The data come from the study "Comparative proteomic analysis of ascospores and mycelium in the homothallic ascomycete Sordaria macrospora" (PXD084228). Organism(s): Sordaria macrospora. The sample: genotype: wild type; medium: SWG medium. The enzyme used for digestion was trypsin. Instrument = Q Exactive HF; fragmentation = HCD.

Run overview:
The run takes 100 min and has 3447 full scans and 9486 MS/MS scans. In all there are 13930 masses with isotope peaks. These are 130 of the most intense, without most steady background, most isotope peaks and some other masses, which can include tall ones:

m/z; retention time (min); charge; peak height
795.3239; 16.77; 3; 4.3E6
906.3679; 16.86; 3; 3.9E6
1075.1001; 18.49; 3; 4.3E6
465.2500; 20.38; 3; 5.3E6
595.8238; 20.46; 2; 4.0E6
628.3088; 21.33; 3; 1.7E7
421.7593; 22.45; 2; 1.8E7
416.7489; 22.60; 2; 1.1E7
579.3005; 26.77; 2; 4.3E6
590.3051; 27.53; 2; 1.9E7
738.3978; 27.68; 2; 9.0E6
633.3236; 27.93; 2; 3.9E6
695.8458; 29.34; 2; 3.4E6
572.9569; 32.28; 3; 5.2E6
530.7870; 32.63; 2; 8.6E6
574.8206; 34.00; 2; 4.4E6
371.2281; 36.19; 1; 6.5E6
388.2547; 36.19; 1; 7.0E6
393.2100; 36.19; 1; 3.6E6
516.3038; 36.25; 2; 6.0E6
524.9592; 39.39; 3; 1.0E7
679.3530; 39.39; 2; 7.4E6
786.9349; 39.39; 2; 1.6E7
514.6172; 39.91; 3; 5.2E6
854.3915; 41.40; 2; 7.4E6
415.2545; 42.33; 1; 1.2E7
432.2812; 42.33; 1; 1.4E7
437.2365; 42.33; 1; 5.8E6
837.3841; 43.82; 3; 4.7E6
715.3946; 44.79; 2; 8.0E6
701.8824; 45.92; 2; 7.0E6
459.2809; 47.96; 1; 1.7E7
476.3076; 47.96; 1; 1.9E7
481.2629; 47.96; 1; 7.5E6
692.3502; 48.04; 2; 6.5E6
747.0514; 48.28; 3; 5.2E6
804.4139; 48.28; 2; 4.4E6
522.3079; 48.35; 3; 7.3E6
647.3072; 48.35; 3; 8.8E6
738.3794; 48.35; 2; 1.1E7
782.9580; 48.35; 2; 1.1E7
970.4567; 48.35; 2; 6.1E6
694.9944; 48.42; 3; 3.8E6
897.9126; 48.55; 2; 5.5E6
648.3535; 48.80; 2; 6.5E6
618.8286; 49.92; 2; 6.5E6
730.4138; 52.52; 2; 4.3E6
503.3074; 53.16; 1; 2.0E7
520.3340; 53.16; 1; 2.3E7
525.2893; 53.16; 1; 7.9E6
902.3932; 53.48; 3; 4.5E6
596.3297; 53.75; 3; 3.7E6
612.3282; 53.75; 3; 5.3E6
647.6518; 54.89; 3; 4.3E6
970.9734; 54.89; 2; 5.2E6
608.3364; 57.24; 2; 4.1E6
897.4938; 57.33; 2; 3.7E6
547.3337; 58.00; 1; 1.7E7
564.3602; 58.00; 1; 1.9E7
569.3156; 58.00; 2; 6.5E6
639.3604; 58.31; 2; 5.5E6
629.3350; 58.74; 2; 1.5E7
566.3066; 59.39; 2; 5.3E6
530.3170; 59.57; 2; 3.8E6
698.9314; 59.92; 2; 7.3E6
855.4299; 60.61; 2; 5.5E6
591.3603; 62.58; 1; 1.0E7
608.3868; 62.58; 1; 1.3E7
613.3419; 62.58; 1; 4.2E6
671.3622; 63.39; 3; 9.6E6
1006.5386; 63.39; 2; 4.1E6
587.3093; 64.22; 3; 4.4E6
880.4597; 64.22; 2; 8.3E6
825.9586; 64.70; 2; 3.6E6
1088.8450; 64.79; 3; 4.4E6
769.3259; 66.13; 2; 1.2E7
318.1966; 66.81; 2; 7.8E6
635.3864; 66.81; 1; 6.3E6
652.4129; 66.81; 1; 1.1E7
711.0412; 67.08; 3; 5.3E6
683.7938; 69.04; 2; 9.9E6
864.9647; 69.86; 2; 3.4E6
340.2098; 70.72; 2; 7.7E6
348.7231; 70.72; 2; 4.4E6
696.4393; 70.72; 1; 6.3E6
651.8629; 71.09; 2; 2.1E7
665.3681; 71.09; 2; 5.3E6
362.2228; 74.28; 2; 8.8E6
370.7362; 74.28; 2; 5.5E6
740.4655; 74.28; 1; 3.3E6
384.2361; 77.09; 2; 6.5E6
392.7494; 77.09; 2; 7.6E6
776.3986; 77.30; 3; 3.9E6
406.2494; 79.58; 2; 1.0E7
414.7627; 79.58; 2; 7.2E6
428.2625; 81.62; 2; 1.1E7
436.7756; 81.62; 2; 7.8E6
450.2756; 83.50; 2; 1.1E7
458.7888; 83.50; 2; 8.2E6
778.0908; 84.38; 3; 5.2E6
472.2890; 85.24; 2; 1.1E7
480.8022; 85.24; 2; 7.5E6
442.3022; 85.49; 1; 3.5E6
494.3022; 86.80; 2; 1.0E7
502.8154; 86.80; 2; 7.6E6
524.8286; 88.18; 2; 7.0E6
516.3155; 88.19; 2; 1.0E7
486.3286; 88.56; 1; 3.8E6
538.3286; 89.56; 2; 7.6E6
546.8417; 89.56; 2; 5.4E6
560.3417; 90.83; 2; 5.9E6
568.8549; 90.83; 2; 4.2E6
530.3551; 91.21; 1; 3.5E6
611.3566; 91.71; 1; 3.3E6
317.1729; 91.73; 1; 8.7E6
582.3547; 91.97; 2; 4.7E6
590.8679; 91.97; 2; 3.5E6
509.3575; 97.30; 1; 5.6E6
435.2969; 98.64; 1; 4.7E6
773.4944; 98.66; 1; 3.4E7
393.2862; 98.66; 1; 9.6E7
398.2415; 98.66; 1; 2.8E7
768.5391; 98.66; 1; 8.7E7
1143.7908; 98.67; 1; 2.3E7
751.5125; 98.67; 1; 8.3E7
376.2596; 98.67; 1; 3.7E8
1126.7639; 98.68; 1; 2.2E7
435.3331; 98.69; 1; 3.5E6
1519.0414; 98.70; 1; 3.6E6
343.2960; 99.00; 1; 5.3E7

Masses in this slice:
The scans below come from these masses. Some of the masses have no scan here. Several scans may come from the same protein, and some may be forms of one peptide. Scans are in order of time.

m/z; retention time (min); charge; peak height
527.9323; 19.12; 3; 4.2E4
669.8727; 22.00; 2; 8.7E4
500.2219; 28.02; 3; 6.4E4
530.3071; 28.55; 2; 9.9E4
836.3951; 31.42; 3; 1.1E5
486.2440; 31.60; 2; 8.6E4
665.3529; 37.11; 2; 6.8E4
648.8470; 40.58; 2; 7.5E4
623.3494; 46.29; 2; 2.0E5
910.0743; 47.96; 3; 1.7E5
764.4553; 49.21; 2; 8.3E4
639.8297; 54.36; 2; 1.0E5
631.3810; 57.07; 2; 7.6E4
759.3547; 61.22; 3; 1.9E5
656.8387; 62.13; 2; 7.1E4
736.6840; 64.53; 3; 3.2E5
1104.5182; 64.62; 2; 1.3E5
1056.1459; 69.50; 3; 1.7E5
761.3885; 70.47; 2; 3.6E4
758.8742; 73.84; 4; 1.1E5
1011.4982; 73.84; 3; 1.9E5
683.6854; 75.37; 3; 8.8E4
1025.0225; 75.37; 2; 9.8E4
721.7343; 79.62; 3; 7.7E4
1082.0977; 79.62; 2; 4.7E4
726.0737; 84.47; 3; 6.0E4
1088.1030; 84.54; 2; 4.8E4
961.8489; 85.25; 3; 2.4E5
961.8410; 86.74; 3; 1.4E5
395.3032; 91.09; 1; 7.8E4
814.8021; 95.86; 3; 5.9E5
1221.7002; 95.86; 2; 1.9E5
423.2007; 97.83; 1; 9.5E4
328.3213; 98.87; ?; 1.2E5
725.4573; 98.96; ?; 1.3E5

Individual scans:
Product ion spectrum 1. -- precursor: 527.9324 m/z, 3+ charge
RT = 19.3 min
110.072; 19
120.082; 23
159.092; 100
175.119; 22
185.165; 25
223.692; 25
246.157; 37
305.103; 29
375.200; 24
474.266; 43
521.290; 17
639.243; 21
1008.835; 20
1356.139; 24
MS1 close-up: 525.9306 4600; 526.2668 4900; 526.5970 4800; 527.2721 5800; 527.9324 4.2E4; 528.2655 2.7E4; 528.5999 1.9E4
First choice: IVQHSNGDAWVEAR (prob. 90%)
Protein: Iron-sulfur cluster biogenesis chaperone, mitochondrial (SMACR_03781, A0A8S8ZHR6)
Identified fragments:
mz,ion
110.07,immonium H
159.09,immonium W
175.12,y1
185.17,a2
246.16,y2
375.20,y3
474.27,y4

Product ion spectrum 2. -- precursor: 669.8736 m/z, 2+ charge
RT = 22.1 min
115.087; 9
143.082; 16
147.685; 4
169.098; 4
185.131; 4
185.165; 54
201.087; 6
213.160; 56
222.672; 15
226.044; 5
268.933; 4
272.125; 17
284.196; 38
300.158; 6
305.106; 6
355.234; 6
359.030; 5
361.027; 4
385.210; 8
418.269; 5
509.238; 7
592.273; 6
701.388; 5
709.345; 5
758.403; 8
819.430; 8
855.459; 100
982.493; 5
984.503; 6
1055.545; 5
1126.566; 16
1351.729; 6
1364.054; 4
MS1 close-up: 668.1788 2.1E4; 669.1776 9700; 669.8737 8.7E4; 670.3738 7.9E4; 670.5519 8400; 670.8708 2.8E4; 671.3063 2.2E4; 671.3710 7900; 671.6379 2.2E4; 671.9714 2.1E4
First choice: VLAAEPGGPEATVK (prob. 90%)
Protein: thioredoxin-dependent peroxiredoxin (SMACR_05546, A0A8S8ZXN1)
Identified fragments:
mz,ion
115.09,internal AA-CO
143.08,internal AA
185.17,a2
201.09,internal AE
213.16,b2
272.13,internal AAE
284.20,b3
355.23,b4
385.21,internal LAAE
418.27,y4
509.24,internal PGGPEA
701.39,y7
758.40,y8
855.46,y9
984.50,y10
1055.55,y11
1126.57,y12

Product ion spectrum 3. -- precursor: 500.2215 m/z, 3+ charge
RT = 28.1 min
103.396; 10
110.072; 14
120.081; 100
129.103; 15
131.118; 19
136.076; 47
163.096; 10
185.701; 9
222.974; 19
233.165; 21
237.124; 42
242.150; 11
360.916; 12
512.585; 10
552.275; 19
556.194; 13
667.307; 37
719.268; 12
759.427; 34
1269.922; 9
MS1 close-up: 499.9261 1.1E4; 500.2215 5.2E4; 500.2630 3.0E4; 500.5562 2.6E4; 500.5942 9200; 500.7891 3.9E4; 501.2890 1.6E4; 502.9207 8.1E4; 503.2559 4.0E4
First choice: DSHSEYIDTFER (prob. 90%)
Protein: Phosphopantothenate-cysteine ligase (SMACR_05243, A0A8S8ZTD0)
Identified fragments:
mz,ion
110.07,immonium H
120.08,immonium F
136.08,immonium Y
552.28,y4
556.19,b5
667.31,y5
719.27,b6

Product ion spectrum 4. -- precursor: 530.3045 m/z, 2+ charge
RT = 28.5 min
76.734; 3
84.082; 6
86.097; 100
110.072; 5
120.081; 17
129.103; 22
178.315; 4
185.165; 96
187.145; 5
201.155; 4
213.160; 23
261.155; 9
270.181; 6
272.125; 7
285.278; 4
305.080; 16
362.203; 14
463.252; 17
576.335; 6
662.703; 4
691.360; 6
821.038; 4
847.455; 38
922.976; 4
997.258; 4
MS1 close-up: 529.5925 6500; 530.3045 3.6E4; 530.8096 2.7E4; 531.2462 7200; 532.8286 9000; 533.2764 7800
First choice: LVGVDLTTNK (prob. 90%)
Protein: Major royal jelly protein (SMACR_08521, A0A8S8ZCS8)
Identified fragments:
mz,ion
84.08,immonium K-NH3
86.10,immonium L/I
129.10,y1-H2O
185.17,a2
213.16,b2
261.16,y2
270.18,b3
272.13,internal GVD
362.20,y3
463.25,y4
576.34,y5
691.36,y6
847.46,y8

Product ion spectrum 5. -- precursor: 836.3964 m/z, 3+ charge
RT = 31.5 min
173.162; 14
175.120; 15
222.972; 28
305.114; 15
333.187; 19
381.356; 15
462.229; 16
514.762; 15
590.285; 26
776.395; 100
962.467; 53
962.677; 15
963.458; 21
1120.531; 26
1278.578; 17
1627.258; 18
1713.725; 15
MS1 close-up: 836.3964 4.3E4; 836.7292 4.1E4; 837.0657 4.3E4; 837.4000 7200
First choice: DKVVQDVDNSEGTGTWSVQEGTR (prob. 90%)
Protein: 6-phosphogluconate dehydrogenase, decarboxylating (SMACR_01516, A0A8S8ZE71)
Identified fragments:
mz,ion
175.12,y1
333.19,y3
462.23,y4
590.29,y5
776.40,y7
962.47,y8
1120.53,y10

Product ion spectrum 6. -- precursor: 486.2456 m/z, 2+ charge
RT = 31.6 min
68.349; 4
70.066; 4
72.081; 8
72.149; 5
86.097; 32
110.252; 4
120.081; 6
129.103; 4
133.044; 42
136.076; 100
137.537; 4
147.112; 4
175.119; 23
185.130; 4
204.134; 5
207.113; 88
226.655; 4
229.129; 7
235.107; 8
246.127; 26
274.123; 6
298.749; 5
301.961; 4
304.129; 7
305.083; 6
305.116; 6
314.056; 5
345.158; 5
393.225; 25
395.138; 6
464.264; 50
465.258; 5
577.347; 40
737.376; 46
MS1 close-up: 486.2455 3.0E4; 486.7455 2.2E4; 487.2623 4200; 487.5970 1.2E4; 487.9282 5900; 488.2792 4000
First choice: AYC[Carbamidomethyl]LAFAR (prob. 99%)
Protein: Peroxisomal hydratase-dehydrogenase-epimerase (SMACR_09269, A0A8S8ZHD1)
Identified fragments:
mz,ion
86.10,immonium L/I
120.08,immonium F
133.04,immonium C(cam)
136.08,immonium Y
175.12,y1
185.13,internal LA
207.11,a2
229.13,y2-NH3
235.11,b2
246.13,internal C[Carbamidomethyl]L-CO
274.12,internal C[Carbamidomethyl]L
345.16,internal C[Carbamidomethyl]LA
393.23,y3
395.14,b3
464.26,y4
577.35,y5
737.38,y6

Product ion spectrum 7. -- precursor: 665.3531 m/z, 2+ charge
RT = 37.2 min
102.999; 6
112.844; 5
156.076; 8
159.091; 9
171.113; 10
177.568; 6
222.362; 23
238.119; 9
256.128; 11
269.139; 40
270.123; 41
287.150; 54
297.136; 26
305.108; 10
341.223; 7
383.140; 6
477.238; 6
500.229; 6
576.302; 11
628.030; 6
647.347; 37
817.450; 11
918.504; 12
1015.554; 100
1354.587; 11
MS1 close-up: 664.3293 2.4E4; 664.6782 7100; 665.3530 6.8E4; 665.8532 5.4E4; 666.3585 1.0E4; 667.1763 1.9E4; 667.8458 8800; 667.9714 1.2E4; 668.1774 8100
First choice: QWPTGIAVSASGR (prob. 99%)
Protein: Major royal jelly protein (SMACR_08521, A0A8S8ZCS8)
Identified fragments:
mz,ion
159.09,immonium W
171.11,internal GI
238.12,internal PTG-H2O
256.13,internal PTG
287.15,a2
297.14,b2-H2O
477.24,y5
576.30,y6
647.35,y7
817.45,y9
918.50,y10
1015.55,y11

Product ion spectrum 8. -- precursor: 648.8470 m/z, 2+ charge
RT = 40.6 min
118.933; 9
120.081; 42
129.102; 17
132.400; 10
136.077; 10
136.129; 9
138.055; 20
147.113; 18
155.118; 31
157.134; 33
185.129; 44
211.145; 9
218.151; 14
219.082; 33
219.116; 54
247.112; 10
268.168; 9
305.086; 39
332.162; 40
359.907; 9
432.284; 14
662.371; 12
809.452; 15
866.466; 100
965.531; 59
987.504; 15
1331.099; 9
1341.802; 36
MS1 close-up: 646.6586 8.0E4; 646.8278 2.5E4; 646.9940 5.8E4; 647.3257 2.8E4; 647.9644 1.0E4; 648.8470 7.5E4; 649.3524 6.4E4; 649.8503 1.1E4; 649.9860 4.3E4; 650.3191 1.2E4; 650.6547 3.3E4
First choice: LAM[Oxidation]VGFTETLAK (prob. 99%)
Protein: Peroxisomal hydratase-dehydrogenase-epimerase (SMACR_09269, A0A8S8ZHD1)
Identified fragments:
mz,ion
120.08,immonium F
129.10,y1-H2O
147.11,y1
157.13,a2
185.13,b2
218.15,y2
219.08,internal AM[Oxidation]
219.12,internal M[Oxidation]V-CO
247.11,internal M[Oxidation]V
268.17,b3-CH4SO
332.16,b3
432.28,y4
662.37,y6
809.45,y7
866.47,y8
965.53,y9

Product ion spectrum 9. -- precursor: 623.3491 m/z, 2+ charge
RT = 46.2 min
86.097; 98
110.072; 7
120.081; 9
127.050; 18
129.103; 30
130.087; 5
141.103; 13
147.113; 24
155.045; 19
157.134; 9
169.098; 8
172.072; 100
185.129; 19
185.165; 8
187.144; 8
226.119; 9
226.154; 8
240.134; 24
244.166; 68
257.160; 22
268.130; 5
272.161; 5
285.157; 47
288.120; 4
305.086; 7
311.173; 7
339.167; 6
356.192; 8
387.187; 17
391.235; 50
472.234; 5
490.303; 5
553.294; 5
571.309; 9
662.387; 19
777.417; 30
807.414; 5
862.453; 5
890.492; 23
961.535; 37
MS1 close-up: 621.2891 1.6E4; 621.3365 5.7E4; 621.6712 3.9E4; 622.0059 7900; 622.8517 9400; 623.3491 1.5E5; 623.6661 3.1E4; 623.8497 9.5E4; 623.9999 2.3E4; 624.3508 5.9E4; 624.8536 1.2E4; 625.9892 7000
First choice: GNIALDTAVFPK (prob. 99%)
Protein: Probable Xaa-Pro aminopeptidase P (SMACR_08089, A0A8S8ZKU6)
Identified fragments:
mz,ion
86.10,immonium L/I
120.08,immonium F
129.10,y1-H2O
130.09,y1-NH3
147.11,y1
155.05,b2-NH3
157.13,internal IA-CO
172.07,b2
185.13,internal IA
226.15,y2-H2O
244.17,y2
257.16,a3
268.13,b3-NH3
272.16,internal TAV
285.16,b3
288.12,internal DTA
339.17,b4-NH3
356.19,b4
387.19,internal DTAV
391.24,y3
490.30,y4
662.39,y6
777.42,y7
890.49,y8
961.54,y9

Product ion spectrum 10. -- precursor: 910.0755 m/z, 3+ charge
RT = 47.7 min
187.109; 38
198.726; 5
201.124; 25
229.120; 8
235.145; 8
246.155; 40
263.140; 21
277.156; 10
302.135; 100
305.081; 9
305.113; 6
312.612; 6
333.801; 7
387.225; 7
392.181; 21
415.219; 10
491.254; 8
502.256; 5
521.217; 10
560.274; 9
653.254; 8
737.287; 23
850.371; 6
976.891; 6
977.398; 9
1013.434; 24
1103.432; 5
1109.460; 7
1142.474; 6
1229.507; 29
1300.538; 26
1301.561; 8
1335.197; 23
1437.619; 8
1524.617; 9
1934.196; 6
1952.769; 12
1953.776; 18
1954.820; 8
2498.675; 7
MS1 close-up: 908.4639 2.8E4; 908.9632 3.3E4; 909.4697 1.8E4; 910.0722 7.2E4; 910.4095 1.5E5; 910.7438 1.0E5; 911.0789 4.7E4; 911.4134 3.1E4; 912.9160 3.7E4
First choice: SVDIYVVPSEDSHASEYITDC[Carbamidomethyl]DAR (prob. 99%)
Protein: Probable Xaa-Pro aminopeptidase P (SMACR_08089, A0A8S8ZKU6)
Identified fragments:
mz,ion
187.11,b2
201.12,internal DI-CO
229.12,internal DI
235.15,internal YV-CO
246.16,y2
263.14,internal YV
277.16,internal IY
302.14,b3
387.23,a4
392.18,internal DIY
415.22,b4
521.22,y4
560.27,b5-H2O
653.25,internal PSEDSH
737.29,y6
850.37,y7
976.89,y17^2
977.40,y17^2 M+1
1013.43,y8
1142.47,y9
1229.51,y10
1300.54,y11
1437.62,y12
1524.62,y13
1952.77,y17
1953.78,y17 M+1

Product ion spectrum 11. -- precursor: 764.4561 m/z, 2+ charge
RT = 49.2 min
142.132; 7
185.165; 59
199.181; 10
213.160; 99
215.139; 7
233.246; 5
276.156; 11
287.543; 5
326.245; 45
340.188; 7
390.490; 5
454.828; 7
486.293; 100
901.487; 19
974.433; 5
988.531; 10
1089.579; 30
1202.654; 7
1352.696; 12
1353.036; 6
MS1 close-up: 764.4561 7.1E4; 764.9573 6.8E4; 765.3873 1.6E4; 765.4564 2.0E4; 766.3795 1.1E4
First choice: LVLITSGGTTVPLEK (prob. 99%)
Protein: Phosphopantothenate-cysteine ligase (SMACR_05243, A0A8S8ZTD0)
Identified fragments:
mz,ion
185.17,a2
213.16,b2
215.14,internal IT
276.16,y2
326.25,b3
340.19,internal PLE
486.29,y4
988.53,y10
1089.58,y11
1202.65,y12

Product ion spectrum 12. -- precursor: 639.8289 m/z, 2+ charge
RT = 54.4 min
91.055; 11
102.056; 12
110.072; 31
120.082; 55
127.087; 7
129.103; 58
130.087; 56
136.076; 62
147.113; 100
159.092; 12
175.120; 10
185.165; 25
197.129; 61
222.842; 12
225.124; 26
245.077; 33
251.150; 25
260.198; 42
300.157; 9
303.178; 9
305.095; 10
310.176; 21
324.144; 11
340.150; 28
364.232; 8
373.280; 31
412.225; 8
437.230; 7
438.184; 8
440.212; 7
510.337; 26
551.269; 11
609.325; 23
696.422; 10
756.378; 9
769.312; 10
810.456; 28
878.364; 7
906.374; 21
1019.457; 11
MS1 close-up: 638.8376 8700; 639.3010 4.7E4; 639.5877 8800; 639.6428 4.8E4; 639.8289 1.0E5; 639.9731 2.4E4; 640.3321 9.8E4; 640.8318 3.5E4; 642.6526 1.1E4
First choice: [Gln->pyro-Glu]-QLDENWHLLK (prob. 99%)
Protein: Probable Xaa-Pro aminopeptidase P (SMACR_08089, A0A8S8ZKU6)
Identified fragments:
mz,ion
102.06,immonium E
110.07,immonium H
129.10,y1-H2O
130.09,y1-NH3
147.11,y1
159.09,immonium W
197.13,a2
225.12,b2
245.08,internal DE
251.15,internal HL
260.20,y2
324.14,internal WH
340.15,b3
364.23,internal HLL
373.28,y3
437.23,internal WHL
510.34,y4
551.27,internal NWHL
696.42,y5
769.31,b6
810.46,y6
906.37,b7
1019.46,b8

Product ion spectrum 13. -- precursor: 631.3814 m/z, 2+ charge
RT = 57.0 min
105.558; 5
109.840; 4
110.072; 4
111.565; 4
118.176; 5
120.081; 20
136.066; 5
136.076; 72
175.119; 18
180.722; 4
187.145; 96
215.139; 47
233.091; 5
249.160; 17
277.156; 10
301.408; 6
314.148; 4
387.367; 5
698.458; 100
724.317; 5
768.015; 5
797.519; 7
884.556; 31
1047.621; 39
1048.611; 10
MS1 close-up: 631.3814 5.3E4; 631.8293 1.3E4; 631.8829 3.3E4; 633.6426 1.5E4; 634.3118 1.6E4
First choice: TLYSVPTVLLR (prob. 99%)
Protein: Major royal jelly protein (SMACR_08521, A0A8S8ZCS8)
Identified fragments:
mz,ion
136.08,immonium Y
175.12,y1
187.15,a2
215.14,b2
249.16,internal LY-CO
277.16,internal LY
698.46,y6
797.52,y7
884.56,y8
1047.62,y9

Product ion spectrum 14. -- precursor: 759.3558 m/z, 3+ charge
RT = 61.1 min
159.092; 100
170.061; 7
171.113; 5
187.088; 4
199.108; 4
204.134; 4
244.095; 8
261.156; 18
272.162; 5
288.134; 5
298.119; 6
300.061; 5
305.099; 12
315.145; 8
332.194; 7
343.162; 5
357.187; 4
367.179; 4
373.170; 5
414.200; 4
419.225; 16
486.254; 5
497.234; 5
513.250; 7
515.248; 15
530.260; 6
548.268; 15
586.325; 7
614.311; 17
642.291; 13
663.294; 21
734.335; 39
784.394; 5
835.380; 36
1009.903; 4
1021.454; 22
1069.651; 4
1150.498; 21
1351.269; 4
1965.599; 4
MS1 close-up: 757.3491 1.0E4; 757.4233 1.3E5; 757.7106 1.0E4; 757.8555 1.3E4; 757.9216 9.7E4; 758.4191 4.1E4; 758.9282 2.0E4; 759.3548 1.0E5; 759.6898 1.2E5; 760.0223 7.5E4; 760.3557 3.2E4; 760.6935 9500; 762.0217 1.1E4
First choice: TGLQDVPTWQEWTADESAGGK (prob. 99%)
Protein: Probable Xaa-Pro aminopeptidase P (SMACR_08089, A0A8S8ZKU6)
Identified fragments:
mz,ion
159.09,immonium W
171.11,internal GL
199.11,internal PT
204.13,y2
244.10,internal QD
261.16,y3
272.16,b3
288.13,internal TW
315.15,internal WQ
332.19,y4
343.16,internal QDV
414.20,internal GLQD
419.23,y5
497.23,b5-H2O
513.25,internal PTWQ
515.25,b5
530.26,y6-H2O
548.27,y6
614.31,b6
642.29,internal PTWQE
663.29,y7
734.34,y8
835.38,y9
1021.45,y10
1150.50,y11

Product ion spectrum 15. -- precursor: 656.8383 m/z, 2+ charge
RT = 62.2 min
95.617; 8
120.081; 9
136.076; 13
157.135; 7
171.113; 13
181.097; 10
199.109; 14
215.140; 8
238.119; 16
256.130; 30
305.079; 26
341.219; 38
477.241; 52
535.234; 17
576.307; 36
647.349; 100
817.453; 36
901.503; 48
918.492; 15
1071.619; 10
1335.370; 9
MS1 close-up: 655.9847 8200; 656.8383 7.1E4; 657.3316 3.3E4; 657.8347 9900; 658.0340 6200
Against scan 7, this peptide measures about 17.03 Da lighter. Recurring here: that scan's y5, y6, y7, y9 and y10.
First choice: [Gln->pyro-Glu]-QWPTGIAVSASGR (prob. 90%)
Protein: Major royal jelly protein (SMACR_08521, A0A8S8ZCS8)
Identified fragments:
mz,ion
171.11,internal GI
181.10,internal PT-H2O
199.11,internal PT
238.12,internal PTG-H2O
256.13,internal PTG
341.22,internal GIAV
477.24,y5
535.23,b5-H2O
576.31,y6
647.35,y7
817.45,y9
918.49,y10

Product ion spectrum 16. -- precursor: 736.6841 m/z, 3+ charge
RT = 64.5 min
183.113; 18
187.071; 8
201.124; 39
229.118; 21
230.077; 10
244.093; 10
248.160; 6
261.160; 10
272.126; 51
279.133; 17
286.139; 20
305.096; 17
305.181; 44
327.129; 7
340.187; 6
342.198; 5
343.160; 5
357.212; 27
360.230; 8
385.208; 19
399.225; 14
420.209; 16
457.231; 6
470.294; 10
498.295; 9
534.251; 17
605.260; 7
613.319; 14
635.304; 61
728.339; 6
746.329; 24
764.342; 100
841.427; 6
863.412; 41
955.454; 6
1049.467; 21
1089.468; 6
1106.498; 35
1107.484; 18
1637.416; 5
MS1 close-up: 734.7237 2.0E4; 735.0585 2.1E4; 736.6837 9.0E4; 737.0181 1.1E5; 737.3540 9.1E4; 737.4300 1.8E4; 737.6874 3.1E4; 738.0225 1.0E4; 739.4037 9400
First choice: VGDLIDLDNFGGEVETNDGTK (prob. 99%)
Protein: thioredoxin-dependent peroxiredoxin (SMACR_05546, A0A8S8ZXN1)
Identified fragments:
mz,ion
187.07,internal GE
201.12,internal DL-CO
229.12,internal DL
230.08,internal DN
244.09,internal GGE
248.16,y2
272.13,b3
286.14,internal GDL
305.18,y3
343.16,internal LDN
357.21,a4
385.21,b4
399.23,internal GDLI
420.21,y4
457.23,internal DLID
470.29,a5
498.30,b5
534.25,y5
613.32,b6
635.30,y6
746.33,y7-H2O
764.34,y7
841.43,b8
863.41,y8
1049.47,y10
1089.47,y11-NH3
1106.50,y11

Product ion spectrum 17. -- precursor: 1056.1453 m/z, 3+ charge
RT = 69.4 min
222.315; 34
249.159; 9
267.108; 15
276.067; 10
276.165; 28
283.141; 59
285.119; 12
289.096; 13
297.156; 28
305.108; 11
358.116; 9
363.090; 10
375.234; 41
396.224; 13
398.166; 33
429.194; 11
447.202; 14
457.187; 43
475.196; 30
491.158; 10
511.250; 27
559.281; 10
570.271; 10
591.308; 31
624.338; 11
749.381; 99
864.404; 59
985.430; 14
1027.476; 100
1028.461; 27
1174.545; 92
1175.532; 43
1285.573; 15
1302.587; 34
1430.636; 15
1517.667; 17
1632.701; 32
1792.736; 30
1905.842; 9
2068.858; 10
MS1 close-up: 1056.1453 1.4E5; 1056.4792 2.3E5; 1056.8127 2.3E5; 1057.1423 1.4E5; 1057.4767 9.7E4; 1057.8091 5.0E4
First choice: GAC[Carbamidomethyl]SVIDPNAIYLC[Carbamidomethyl]DSGAQFYDGTTDVTR (prob. 99%)
Protein: Probable Xaa-Pro aminopeptidase P (SMACR_08089, A0A8S8ZKU6)
Identified fragments:
mz,ion
276.07,internal C[Carbamidomethyl]D
276.17,y2
283.14,internal PNA
289.10,b3
358.12,b4-H2O
375.23,y3
396.22,internal PNAI
398.17,internal DPNA
447.20,a5
457.19,b5-H2O
475.20,b5
570.27,b6-H2O
591.31,y5
749.38,y7
864.40,y8
985.43,b10
1027.48,y9
1174.55,y10
1175.53,y21-NH3^2
1285.57,y11-NH3
1302.59,y11
1430.64,y13
1517.67,y14
1632.70,y15
1792.74,y16
1905.84,y17
2068.86,y18

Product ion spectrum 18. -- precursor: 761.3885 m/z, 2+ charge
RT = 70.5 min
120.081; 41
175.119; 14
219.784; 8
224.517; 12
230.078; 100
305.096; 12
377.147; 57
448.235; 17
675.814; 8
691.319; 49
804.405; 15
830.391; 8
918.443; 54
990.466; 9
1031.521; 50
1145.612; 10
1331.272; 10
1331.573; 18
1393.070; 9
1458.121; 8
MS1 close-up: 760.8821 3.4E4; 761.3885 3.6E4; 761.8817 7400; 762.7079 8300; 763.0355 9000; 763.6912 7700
First choice: DNFLINIGADIC[Carbamidomethyl]R at M+1 (prob. 99%)
Protein: 6-phosphogluconate dehydrogenase, decarboxylating (SMACR_01516, A0A8S8ZE71)
Identified fragments:
mz,ion
120.08,immonium F
175.12,y1
230.08,b2
377.15,b3
448.24,y3
691.32,y6
804.41,y7
918.44,y8
1031.52,y9

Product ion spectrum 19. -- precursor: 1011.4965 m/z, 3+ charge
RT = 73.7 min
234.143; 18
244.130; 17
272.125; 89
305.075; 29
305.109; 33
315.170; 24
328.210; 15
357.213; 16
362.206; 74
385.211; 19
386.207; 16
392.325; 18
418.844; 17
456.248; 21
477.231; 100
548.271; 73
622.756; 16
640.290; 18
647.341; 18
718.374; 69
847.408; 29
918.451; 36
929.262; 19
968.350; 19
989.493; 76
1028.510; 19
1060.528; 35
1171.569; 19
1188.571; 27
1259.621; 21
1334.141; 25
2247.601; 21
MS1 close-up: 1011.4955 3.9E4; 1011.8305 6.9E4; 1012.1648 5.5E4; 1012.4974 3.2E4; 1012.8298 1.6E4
First choice: AAEIASNAAEVTTETATAAAQAAAEAVAN[Deamidated]GASK (prob. 90%)
Protein: thioredoxin-dependent peroxiredoxin (SMACR_05546, A0A8S8ZXN1)
Identified fragments:
mz,ion
234.14,y2
244.13,a3
272.13,b3
315.17,y7-H2O^2
357.21,a4
362.21,y4
385.21,b4
386.21,internal IASN
456.25,b5
477.23,y5
548.27,y6
640.29,b7-NH3
647.34,y7
718.37,y8
847.41,y9
918.45,y10
989.49,y11
1060.53,y12
1171.57,y13-NH3
1188.57,y13
1259.62,y14

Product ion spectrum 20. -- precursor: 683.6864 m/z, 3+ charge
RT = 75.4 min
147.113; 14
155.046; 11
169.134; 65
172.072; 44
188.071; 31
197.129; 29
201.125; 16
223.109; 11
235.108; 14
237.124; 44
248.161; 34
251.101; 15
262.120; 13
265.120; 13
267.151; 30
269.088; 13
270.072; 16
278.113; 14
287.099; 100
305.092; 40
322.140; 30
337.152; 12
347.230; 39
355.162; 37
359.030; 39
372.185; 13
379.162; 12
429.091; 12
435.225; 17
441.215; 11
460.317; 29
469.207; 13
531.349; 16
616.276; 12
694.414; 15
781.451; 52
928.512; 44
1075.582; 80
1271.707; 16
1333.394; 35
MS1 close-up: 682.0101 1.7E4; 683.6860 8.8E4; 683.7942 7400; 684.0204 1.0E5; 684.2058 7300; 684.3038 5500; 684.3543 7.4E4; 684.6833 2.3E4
First choice: GNDITYNPVFFSYAIVTK (prob. 99%)
Protein: Probable Xaa-Pro aminopeptidase P (SMACR_08089, A0A8S8ZKU6)
Identified fragments:
mz,ion
147.11,y1
155.05,b2-NH3
169.13,internal PV-CO
172.07,b2
197.13,internal PV
201.13,internal VT
223.11,internal SY-CO
235.11,internal FS
237.12,internal TY-CO
248.16,y2
251.10,internal SY
265.12,internal TY
269.09,b3-H2O
270.07,b3-NH3
278.11,internal YN
287.10,b3
322.14,internal SYA
347.23,y3
379.16,internal TYN
435.23,internal SYAI
460.32,y4
469.21,internal FSYA
531.35,y5
694.41,y6
781.45,y7
928.51,y8
1075.58,y9
1271.71,y11

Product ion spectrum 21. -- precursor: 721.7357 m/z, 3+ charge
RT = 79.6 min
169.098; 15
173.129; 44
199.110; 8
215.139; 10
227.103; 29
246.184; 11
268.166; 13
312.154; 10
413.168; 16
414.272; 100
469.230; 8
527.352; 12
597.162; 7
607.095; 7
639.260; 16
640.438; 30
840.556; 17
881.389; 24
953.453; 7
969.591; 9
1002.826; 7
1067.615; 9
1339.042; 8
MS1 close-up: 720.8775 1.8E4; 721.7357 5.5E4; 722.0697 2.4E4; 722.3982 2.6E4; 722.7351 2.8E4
First choice: SLPEGEPEIEIESLIIPAVK (prob. 90%)
Protein: Phosphopantothenate-cysteine ligase (SMACR_05243, A0A8S8ZTD0)
Identified fragments:
mz,ion
169.10,internal PA
173.13,a2
227.10,internal PE
246.18,y2
268.17,internal PAV
413.17,internal PEGE
414.27,y4
469.23,internal EPEI
527.35,y5
639.26,internal PEGEPE
640.44,y6
840.56,y8
969.59,y9

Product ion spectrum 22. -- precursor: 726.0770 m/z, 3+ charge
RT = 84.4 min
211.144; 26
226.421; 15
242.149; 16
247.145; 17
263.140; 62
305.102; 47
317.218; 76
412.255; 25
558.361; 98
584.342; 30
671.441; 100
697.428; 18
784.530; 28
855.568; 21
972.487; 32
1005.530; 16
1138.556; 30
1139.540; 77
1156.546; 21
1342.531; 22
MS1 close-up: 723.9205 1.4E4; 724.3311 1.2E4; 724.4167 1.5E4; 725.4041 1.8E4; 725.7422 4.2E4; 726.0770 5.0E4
First choice: LPYPLLC[Carbamidomethyl]DPSYALIGAIGLK at M+2 (prob. 90%)
Protein: thioredoxin-dependent peroxiredoxin (SMACR_05546, A0A8S8ZXN1)
Identified fragments:
mz,ion
211.14,b2
242.15,internal IGA
317.22,y3
558.36,y6
584.34,b5
671.44,y7
697.43,b6
784.53,y8
855.57,y9
972.49,b8
1138.56,b10-H2O

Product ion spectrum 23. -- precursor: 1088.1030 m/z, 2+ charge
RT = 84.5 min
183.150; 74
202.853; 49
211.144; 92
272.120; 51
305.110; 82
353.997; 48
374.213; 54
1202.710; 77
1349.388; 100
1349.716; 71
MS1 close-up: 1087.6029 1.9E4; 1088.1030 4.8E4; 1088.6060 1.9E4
First choice: LPYPLLC[Carbamidomethyl]DPSYALIGAIGLK at M+1 (prob. 55%)
Protein: thioredoxin-dependent peroxiredoxin (SMACR_05546, A0A8S8ZXN1), if the peptide is right
Identified fragments:
mz,ion
183.15,a2
211.14,b2
374.21,b3
1202.71,y12

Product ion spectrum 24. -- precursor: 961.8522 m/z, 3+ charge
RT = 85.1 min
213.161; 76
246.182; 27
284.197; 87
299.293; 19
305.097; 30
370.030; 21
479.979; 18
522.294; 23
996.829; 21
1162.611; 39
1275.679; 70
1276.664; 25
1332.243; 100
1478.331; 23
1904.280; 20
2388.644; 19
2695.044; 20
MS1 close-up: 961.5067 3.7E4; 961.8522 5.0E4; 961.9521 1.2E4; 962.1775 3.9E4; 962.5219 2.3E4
First choice: IVAVYDLGGGTFDISVLEIQNGVFEVK at M+1 (prob. 60%)
Protein: Iron-sulfur cluster biogenesis chaperone, mitochondrial (SMACR_03781, A0A8S8ZHR6), if the peptide is right
Identified fragments:
mz,ion
213.16,b2
246.18,y2
284.20,b3
522.29,y4
1162.61,y10

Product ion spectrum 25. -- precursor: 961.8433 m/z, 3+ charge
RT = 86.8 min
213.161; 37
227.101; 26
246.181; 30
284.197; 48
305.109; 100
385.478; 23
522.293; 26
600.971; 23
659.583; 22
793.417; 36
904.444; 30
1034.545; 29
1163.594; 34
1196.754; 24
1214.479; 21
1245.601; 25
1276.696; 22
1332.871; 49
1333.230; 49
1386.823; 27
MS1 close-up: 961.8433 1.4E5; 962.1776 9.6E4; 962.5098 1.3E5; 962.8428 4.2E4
First choice: IVAVYDLGGGTFDISVLEIQN[Deamidated]GVFEVK (prob. 85%)
Protein: Iron-sulfur cluster biogenesis chaperone, mitochondrial (SMACR_03781, A0A8S8ZHR6)
Identified fragments:
mz,ion
213.16,b2
246.18,y2
284.20,b3
522.29,y4
793.42,y7
904.44,y8-NH3
1034.55,y9
1163.59,y10
1276.70,y11

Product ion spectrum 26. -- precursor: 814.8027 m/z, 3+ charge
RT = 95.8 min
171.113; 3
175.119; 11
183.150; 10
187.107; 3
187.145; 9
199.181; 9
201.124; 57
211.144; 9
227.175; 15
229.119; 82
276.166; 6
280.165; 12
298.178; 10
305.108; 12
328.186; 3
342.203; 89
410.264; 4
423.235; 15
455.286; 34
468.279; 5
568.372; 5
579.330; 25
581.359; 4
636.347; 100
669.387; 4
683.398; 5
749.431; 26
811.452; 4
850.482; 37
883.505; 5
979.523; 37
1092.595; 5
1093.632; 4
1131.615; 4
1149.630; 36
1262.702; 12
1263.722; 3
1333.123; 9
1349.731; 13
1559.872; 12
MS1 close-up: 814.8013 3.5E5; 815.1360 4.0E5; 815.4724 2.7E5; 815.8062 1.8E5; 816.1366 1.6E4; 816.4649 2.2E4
First choice: DLLLLDVTPLSLGIETLGGVFTR (prob. 99%)
Protein: Iron-sulfur cluster biogenesis chaperone, mitochondrial (SMACR_03781, A0A8S8ZHR6)
Identified fragments:
mz,ion
171.11,internal LG
175.12,y1
183.15,internal PL-CO
199.18,internal LL-CO
201.12,a2
211.14,internal PL
227.18,internal LL
229.12,b2
276.17,y2
280.17,internal VTP-H2O
298.18,internal VTP
328.19,internal LDV
342.20,b3
423.24,y3
455.29,b4
468.28,internal PLSLG
568.37,b5
579.33,y5
636.35,y6
683.40,b6
749.43,y7
850.48,y8
883.51,b8
979.52,y9
1092.60,y10
1131.62,y11-H2O
1149.63,y11
1262.70,y12
1349.73,y13
1559.87,y15

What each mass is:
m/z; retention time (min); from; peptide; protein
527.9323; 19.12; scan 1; IVQHSNGDAWVEAR; Iron-sulfur cluster biogenesis chaperone, mitochondrial (A0A8S8ZHR6)
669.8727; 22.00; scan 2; VLAAEPGGPEATVK; thioredoxin-dependent peroxiredoxin (A0A8S8ZXN1)
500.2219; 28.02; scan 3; DSHSEYIDTFER; Phosphopantothenate-cysteine ligase (A0A8S8ZTD0)
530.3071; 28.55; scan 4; LVGVDLTTNK; Major royal jelly protein (A0A8S8ZCS8)
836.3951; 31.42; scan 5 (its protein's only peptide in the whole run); DKVVQDVDNSEGTGTWSVQEGTR; 6-phosphogluconate dehydrogenase, decarboxylating (A0A8S8ZE71) (rests on one peptide)
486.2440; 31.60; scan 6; AYC[Carbamidomethyl]LAFAR; Peroxisomal hydratase-dehydrogenase-epimerase (A0A8S8ZHD1)
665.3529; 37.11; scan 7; QWPTGIAVSASGR; Major royal jelly protein (A0A8S8ZCS8)
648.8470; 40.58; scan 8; LAM[Oxidation]VGFTETLAK; Peroxisomal hydratase-dehydrogenase-epimerase (A0A8S8ZHD1)
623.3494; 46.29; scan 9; GNIALDTAVFPK; Probable Xaa-Pro aminopeptidase P (A0A8S8ZKU6)
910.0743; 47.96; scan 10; SVDIYVVPSEDSHASEYITDC[Carbamidomethyl]DAR; Probable Xaa-Pro aminopeptidase P (A0A8S8ZKU6)
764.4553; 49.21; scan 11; LVLITSGGTTVPLEK; Phosphopantothenate-cysteine ligase (A0A8S8ZTD0)
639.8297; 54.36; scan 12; [Gln->pyro-Glu]-QLDENWHLLK; Probable Xaa-Pro aminopeptidase P (A0A8S8ZKU6)
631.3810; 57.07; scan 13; TLYSVPTVLLR; Major royal jelly protein (A0A8S8ZCS8)
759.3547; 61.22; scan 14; TGLQDVPTWQEWTADESAGGK; Probable Xaa-Pro aminopeptidase P (A0A8S8ZKU6)
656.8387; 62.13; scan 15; [Gln->pyro-Glu]-QWPTGIAVSASGR; Major royal jelly protein (A0A8S8ZCS8)
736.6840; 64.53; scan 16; VGDLIDLDNFGGEVETNDGTK; thioredoxin-dependent peroxiredoxin (A0A8S8ZXN1)
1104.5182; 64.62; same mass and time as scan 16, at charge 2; VGDLIDLDNFGGEVETNDGTK; thioredoxin-dependent peroxiredoxin (A0A8S8ZXN1)
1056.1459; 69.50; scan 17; GAC[Carbamidomethyl]SVIDPNAIYLC[Carbamidomethyl]DSGAQFYDGTTDVTR; Probable Xaa-Pro aminopeptidase P (A0A8S8ZKU6)
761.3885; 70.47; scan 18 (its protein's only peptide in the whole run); DNFLINIGADIC[Carbamidomethyl]R at M+1; 6-phosphogluconate dehydrogenase, decarboxylating (A0A8S8ZE71) (rests on one peptide)
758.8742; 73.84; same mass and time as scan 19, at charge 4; AAEIASNAAEVTTETATAAAQAAAEAVAN[Deamidated]GASK; thioredoxin-dependent peroxiredoxin (A0A8S8ZXN1)
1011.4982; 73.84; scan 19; AAEIASNAAEVTTETATAAAQAAAEAVAN[Deamidated]GASK; thioredoxin-dependent peroxiredoxin (A0A8S8ZXN1)
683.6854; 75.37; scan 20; GNDITYNPVFFSYAIVTK; Probable Xaa-Pro aminopeptidase P (A0A8S8ZKU6)
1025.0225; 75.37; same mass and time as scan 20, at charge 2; GNDITYNPVFFSYAIVTK; Probable Xaa-Pro aminopeptidase P (A0A8S8ZKU6)
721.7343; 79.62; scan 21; SLPEGEPEIEIESLIIPAVK; Phosphopantothenate-cysteine ligase (A0A8S8ZTD0)
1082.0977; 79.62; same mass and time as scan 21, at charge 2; SLPEGEPEIEIESLIIPAVK; Phosphopantothenate-cysteine ligase (A0A8S8ZTD0)
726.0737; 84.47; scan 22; LPYPLLC[Carbamidomethyl]DPSYALIGAIGLK at M+2; thioredoxin-dependent peroxiredoxin (A0A8S8ZXN1)
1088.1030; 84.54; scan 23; LPYPLLC[Carbamidomethyl]DPSYALIGAIGLK at M+1 (uncertain); thioredoxin-dependent peroxiredoxin (A0A8S8ZXN1), if the peptide is right
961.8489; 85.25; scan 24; IVAVYDLGGGTFDISVLEIQNGVFEVK at M+1 (uncertain); Iron-sulfur cluster biogenesis chaperone, mitochondrial (A0A8S8ZHR6), if the peptide is right
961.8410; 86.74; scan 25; IVAVYDLGGGTFDISVLEIQN[Deamidated]GVFEVK; Iron-sulfur cluster biogenesis chaperone, mitochondrial (A0A8S8ZHR6)
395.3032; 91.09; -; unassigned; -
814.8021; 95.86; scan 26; DLLLLDVTPLSLGIETLGGVFTR; Iron-sulfur cluster biogenesis chaperone, mitochondrial (A0A8S8ZHR6)
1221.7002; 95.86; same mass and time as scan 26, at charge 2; DLLLLDVTPLSLGIETLGGVFTR; Iron-sulfur cluster biogenesis chaperone, mitochondrial (A0A8S8ZHR6)
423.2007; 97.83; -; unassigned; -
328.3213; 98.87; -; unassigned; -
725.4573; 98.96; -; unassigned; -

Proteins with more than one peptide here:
- Scans 1, 25 and 26: 3 peptides of Iron-sulfur cluster biogenesis chaperone, mitochondrial (SMACR_03781, A0A8S8ZHR6). These scans cover residues 136-149, 231-257 and 426-448 of its 669 residues. Scan 24 may belong here too.
- Scans 2, 16, 19 and 22: 4 peptides of thioredoxin-dependent peroxiredoxin (SMACR_05546, A0A8S8ZXN1). These scans cover residues 43-75, 86-106, 175-194 and 213-226 of its 416 residues. Scan 23 may belong here too.
- Scans 3, 11 and 21: 3 peptides of Phosphopantothenate-cysteine ligase (SMACR_05243, A0A8S8ZTD0). These scans cover residues 53-67 and 384-415 of its 426 residues.
- Scans 4, 7, 13 and 15: 3 peptides of Major royal jelly protein (SMACR_08521, A0A8S8ZCS8). These scans cover residues 58-70, 181-190 and 324-334 of its 469 residues.
- Scans 5 and 18: 2 peptides of 6-phosphogluconate dehydrogenase, decarboxylating (SMACR_01516, A0A8S8ZE71). These scans cover residues 239-251 and 266-288 of its 505 residues.
- Scans 6 and 8: 2 peptides of Peroxisomal hydratase-dehydrogenase-epimerase (SMACR_09269, A0A8S8ZHD1). These scans cover residues 169-180 and 329-336 of its 894 residues.
- Scans 9, 10, 12, 14, 17 and 20: 6 peptides of Probable Xaa-Pro aminopeptidase P (SMACR_08089, A0A8S8ZKU6). These scans cover residues 91-114, 150-180, 280-297, 468-496 and 517-528 of its 685 residues.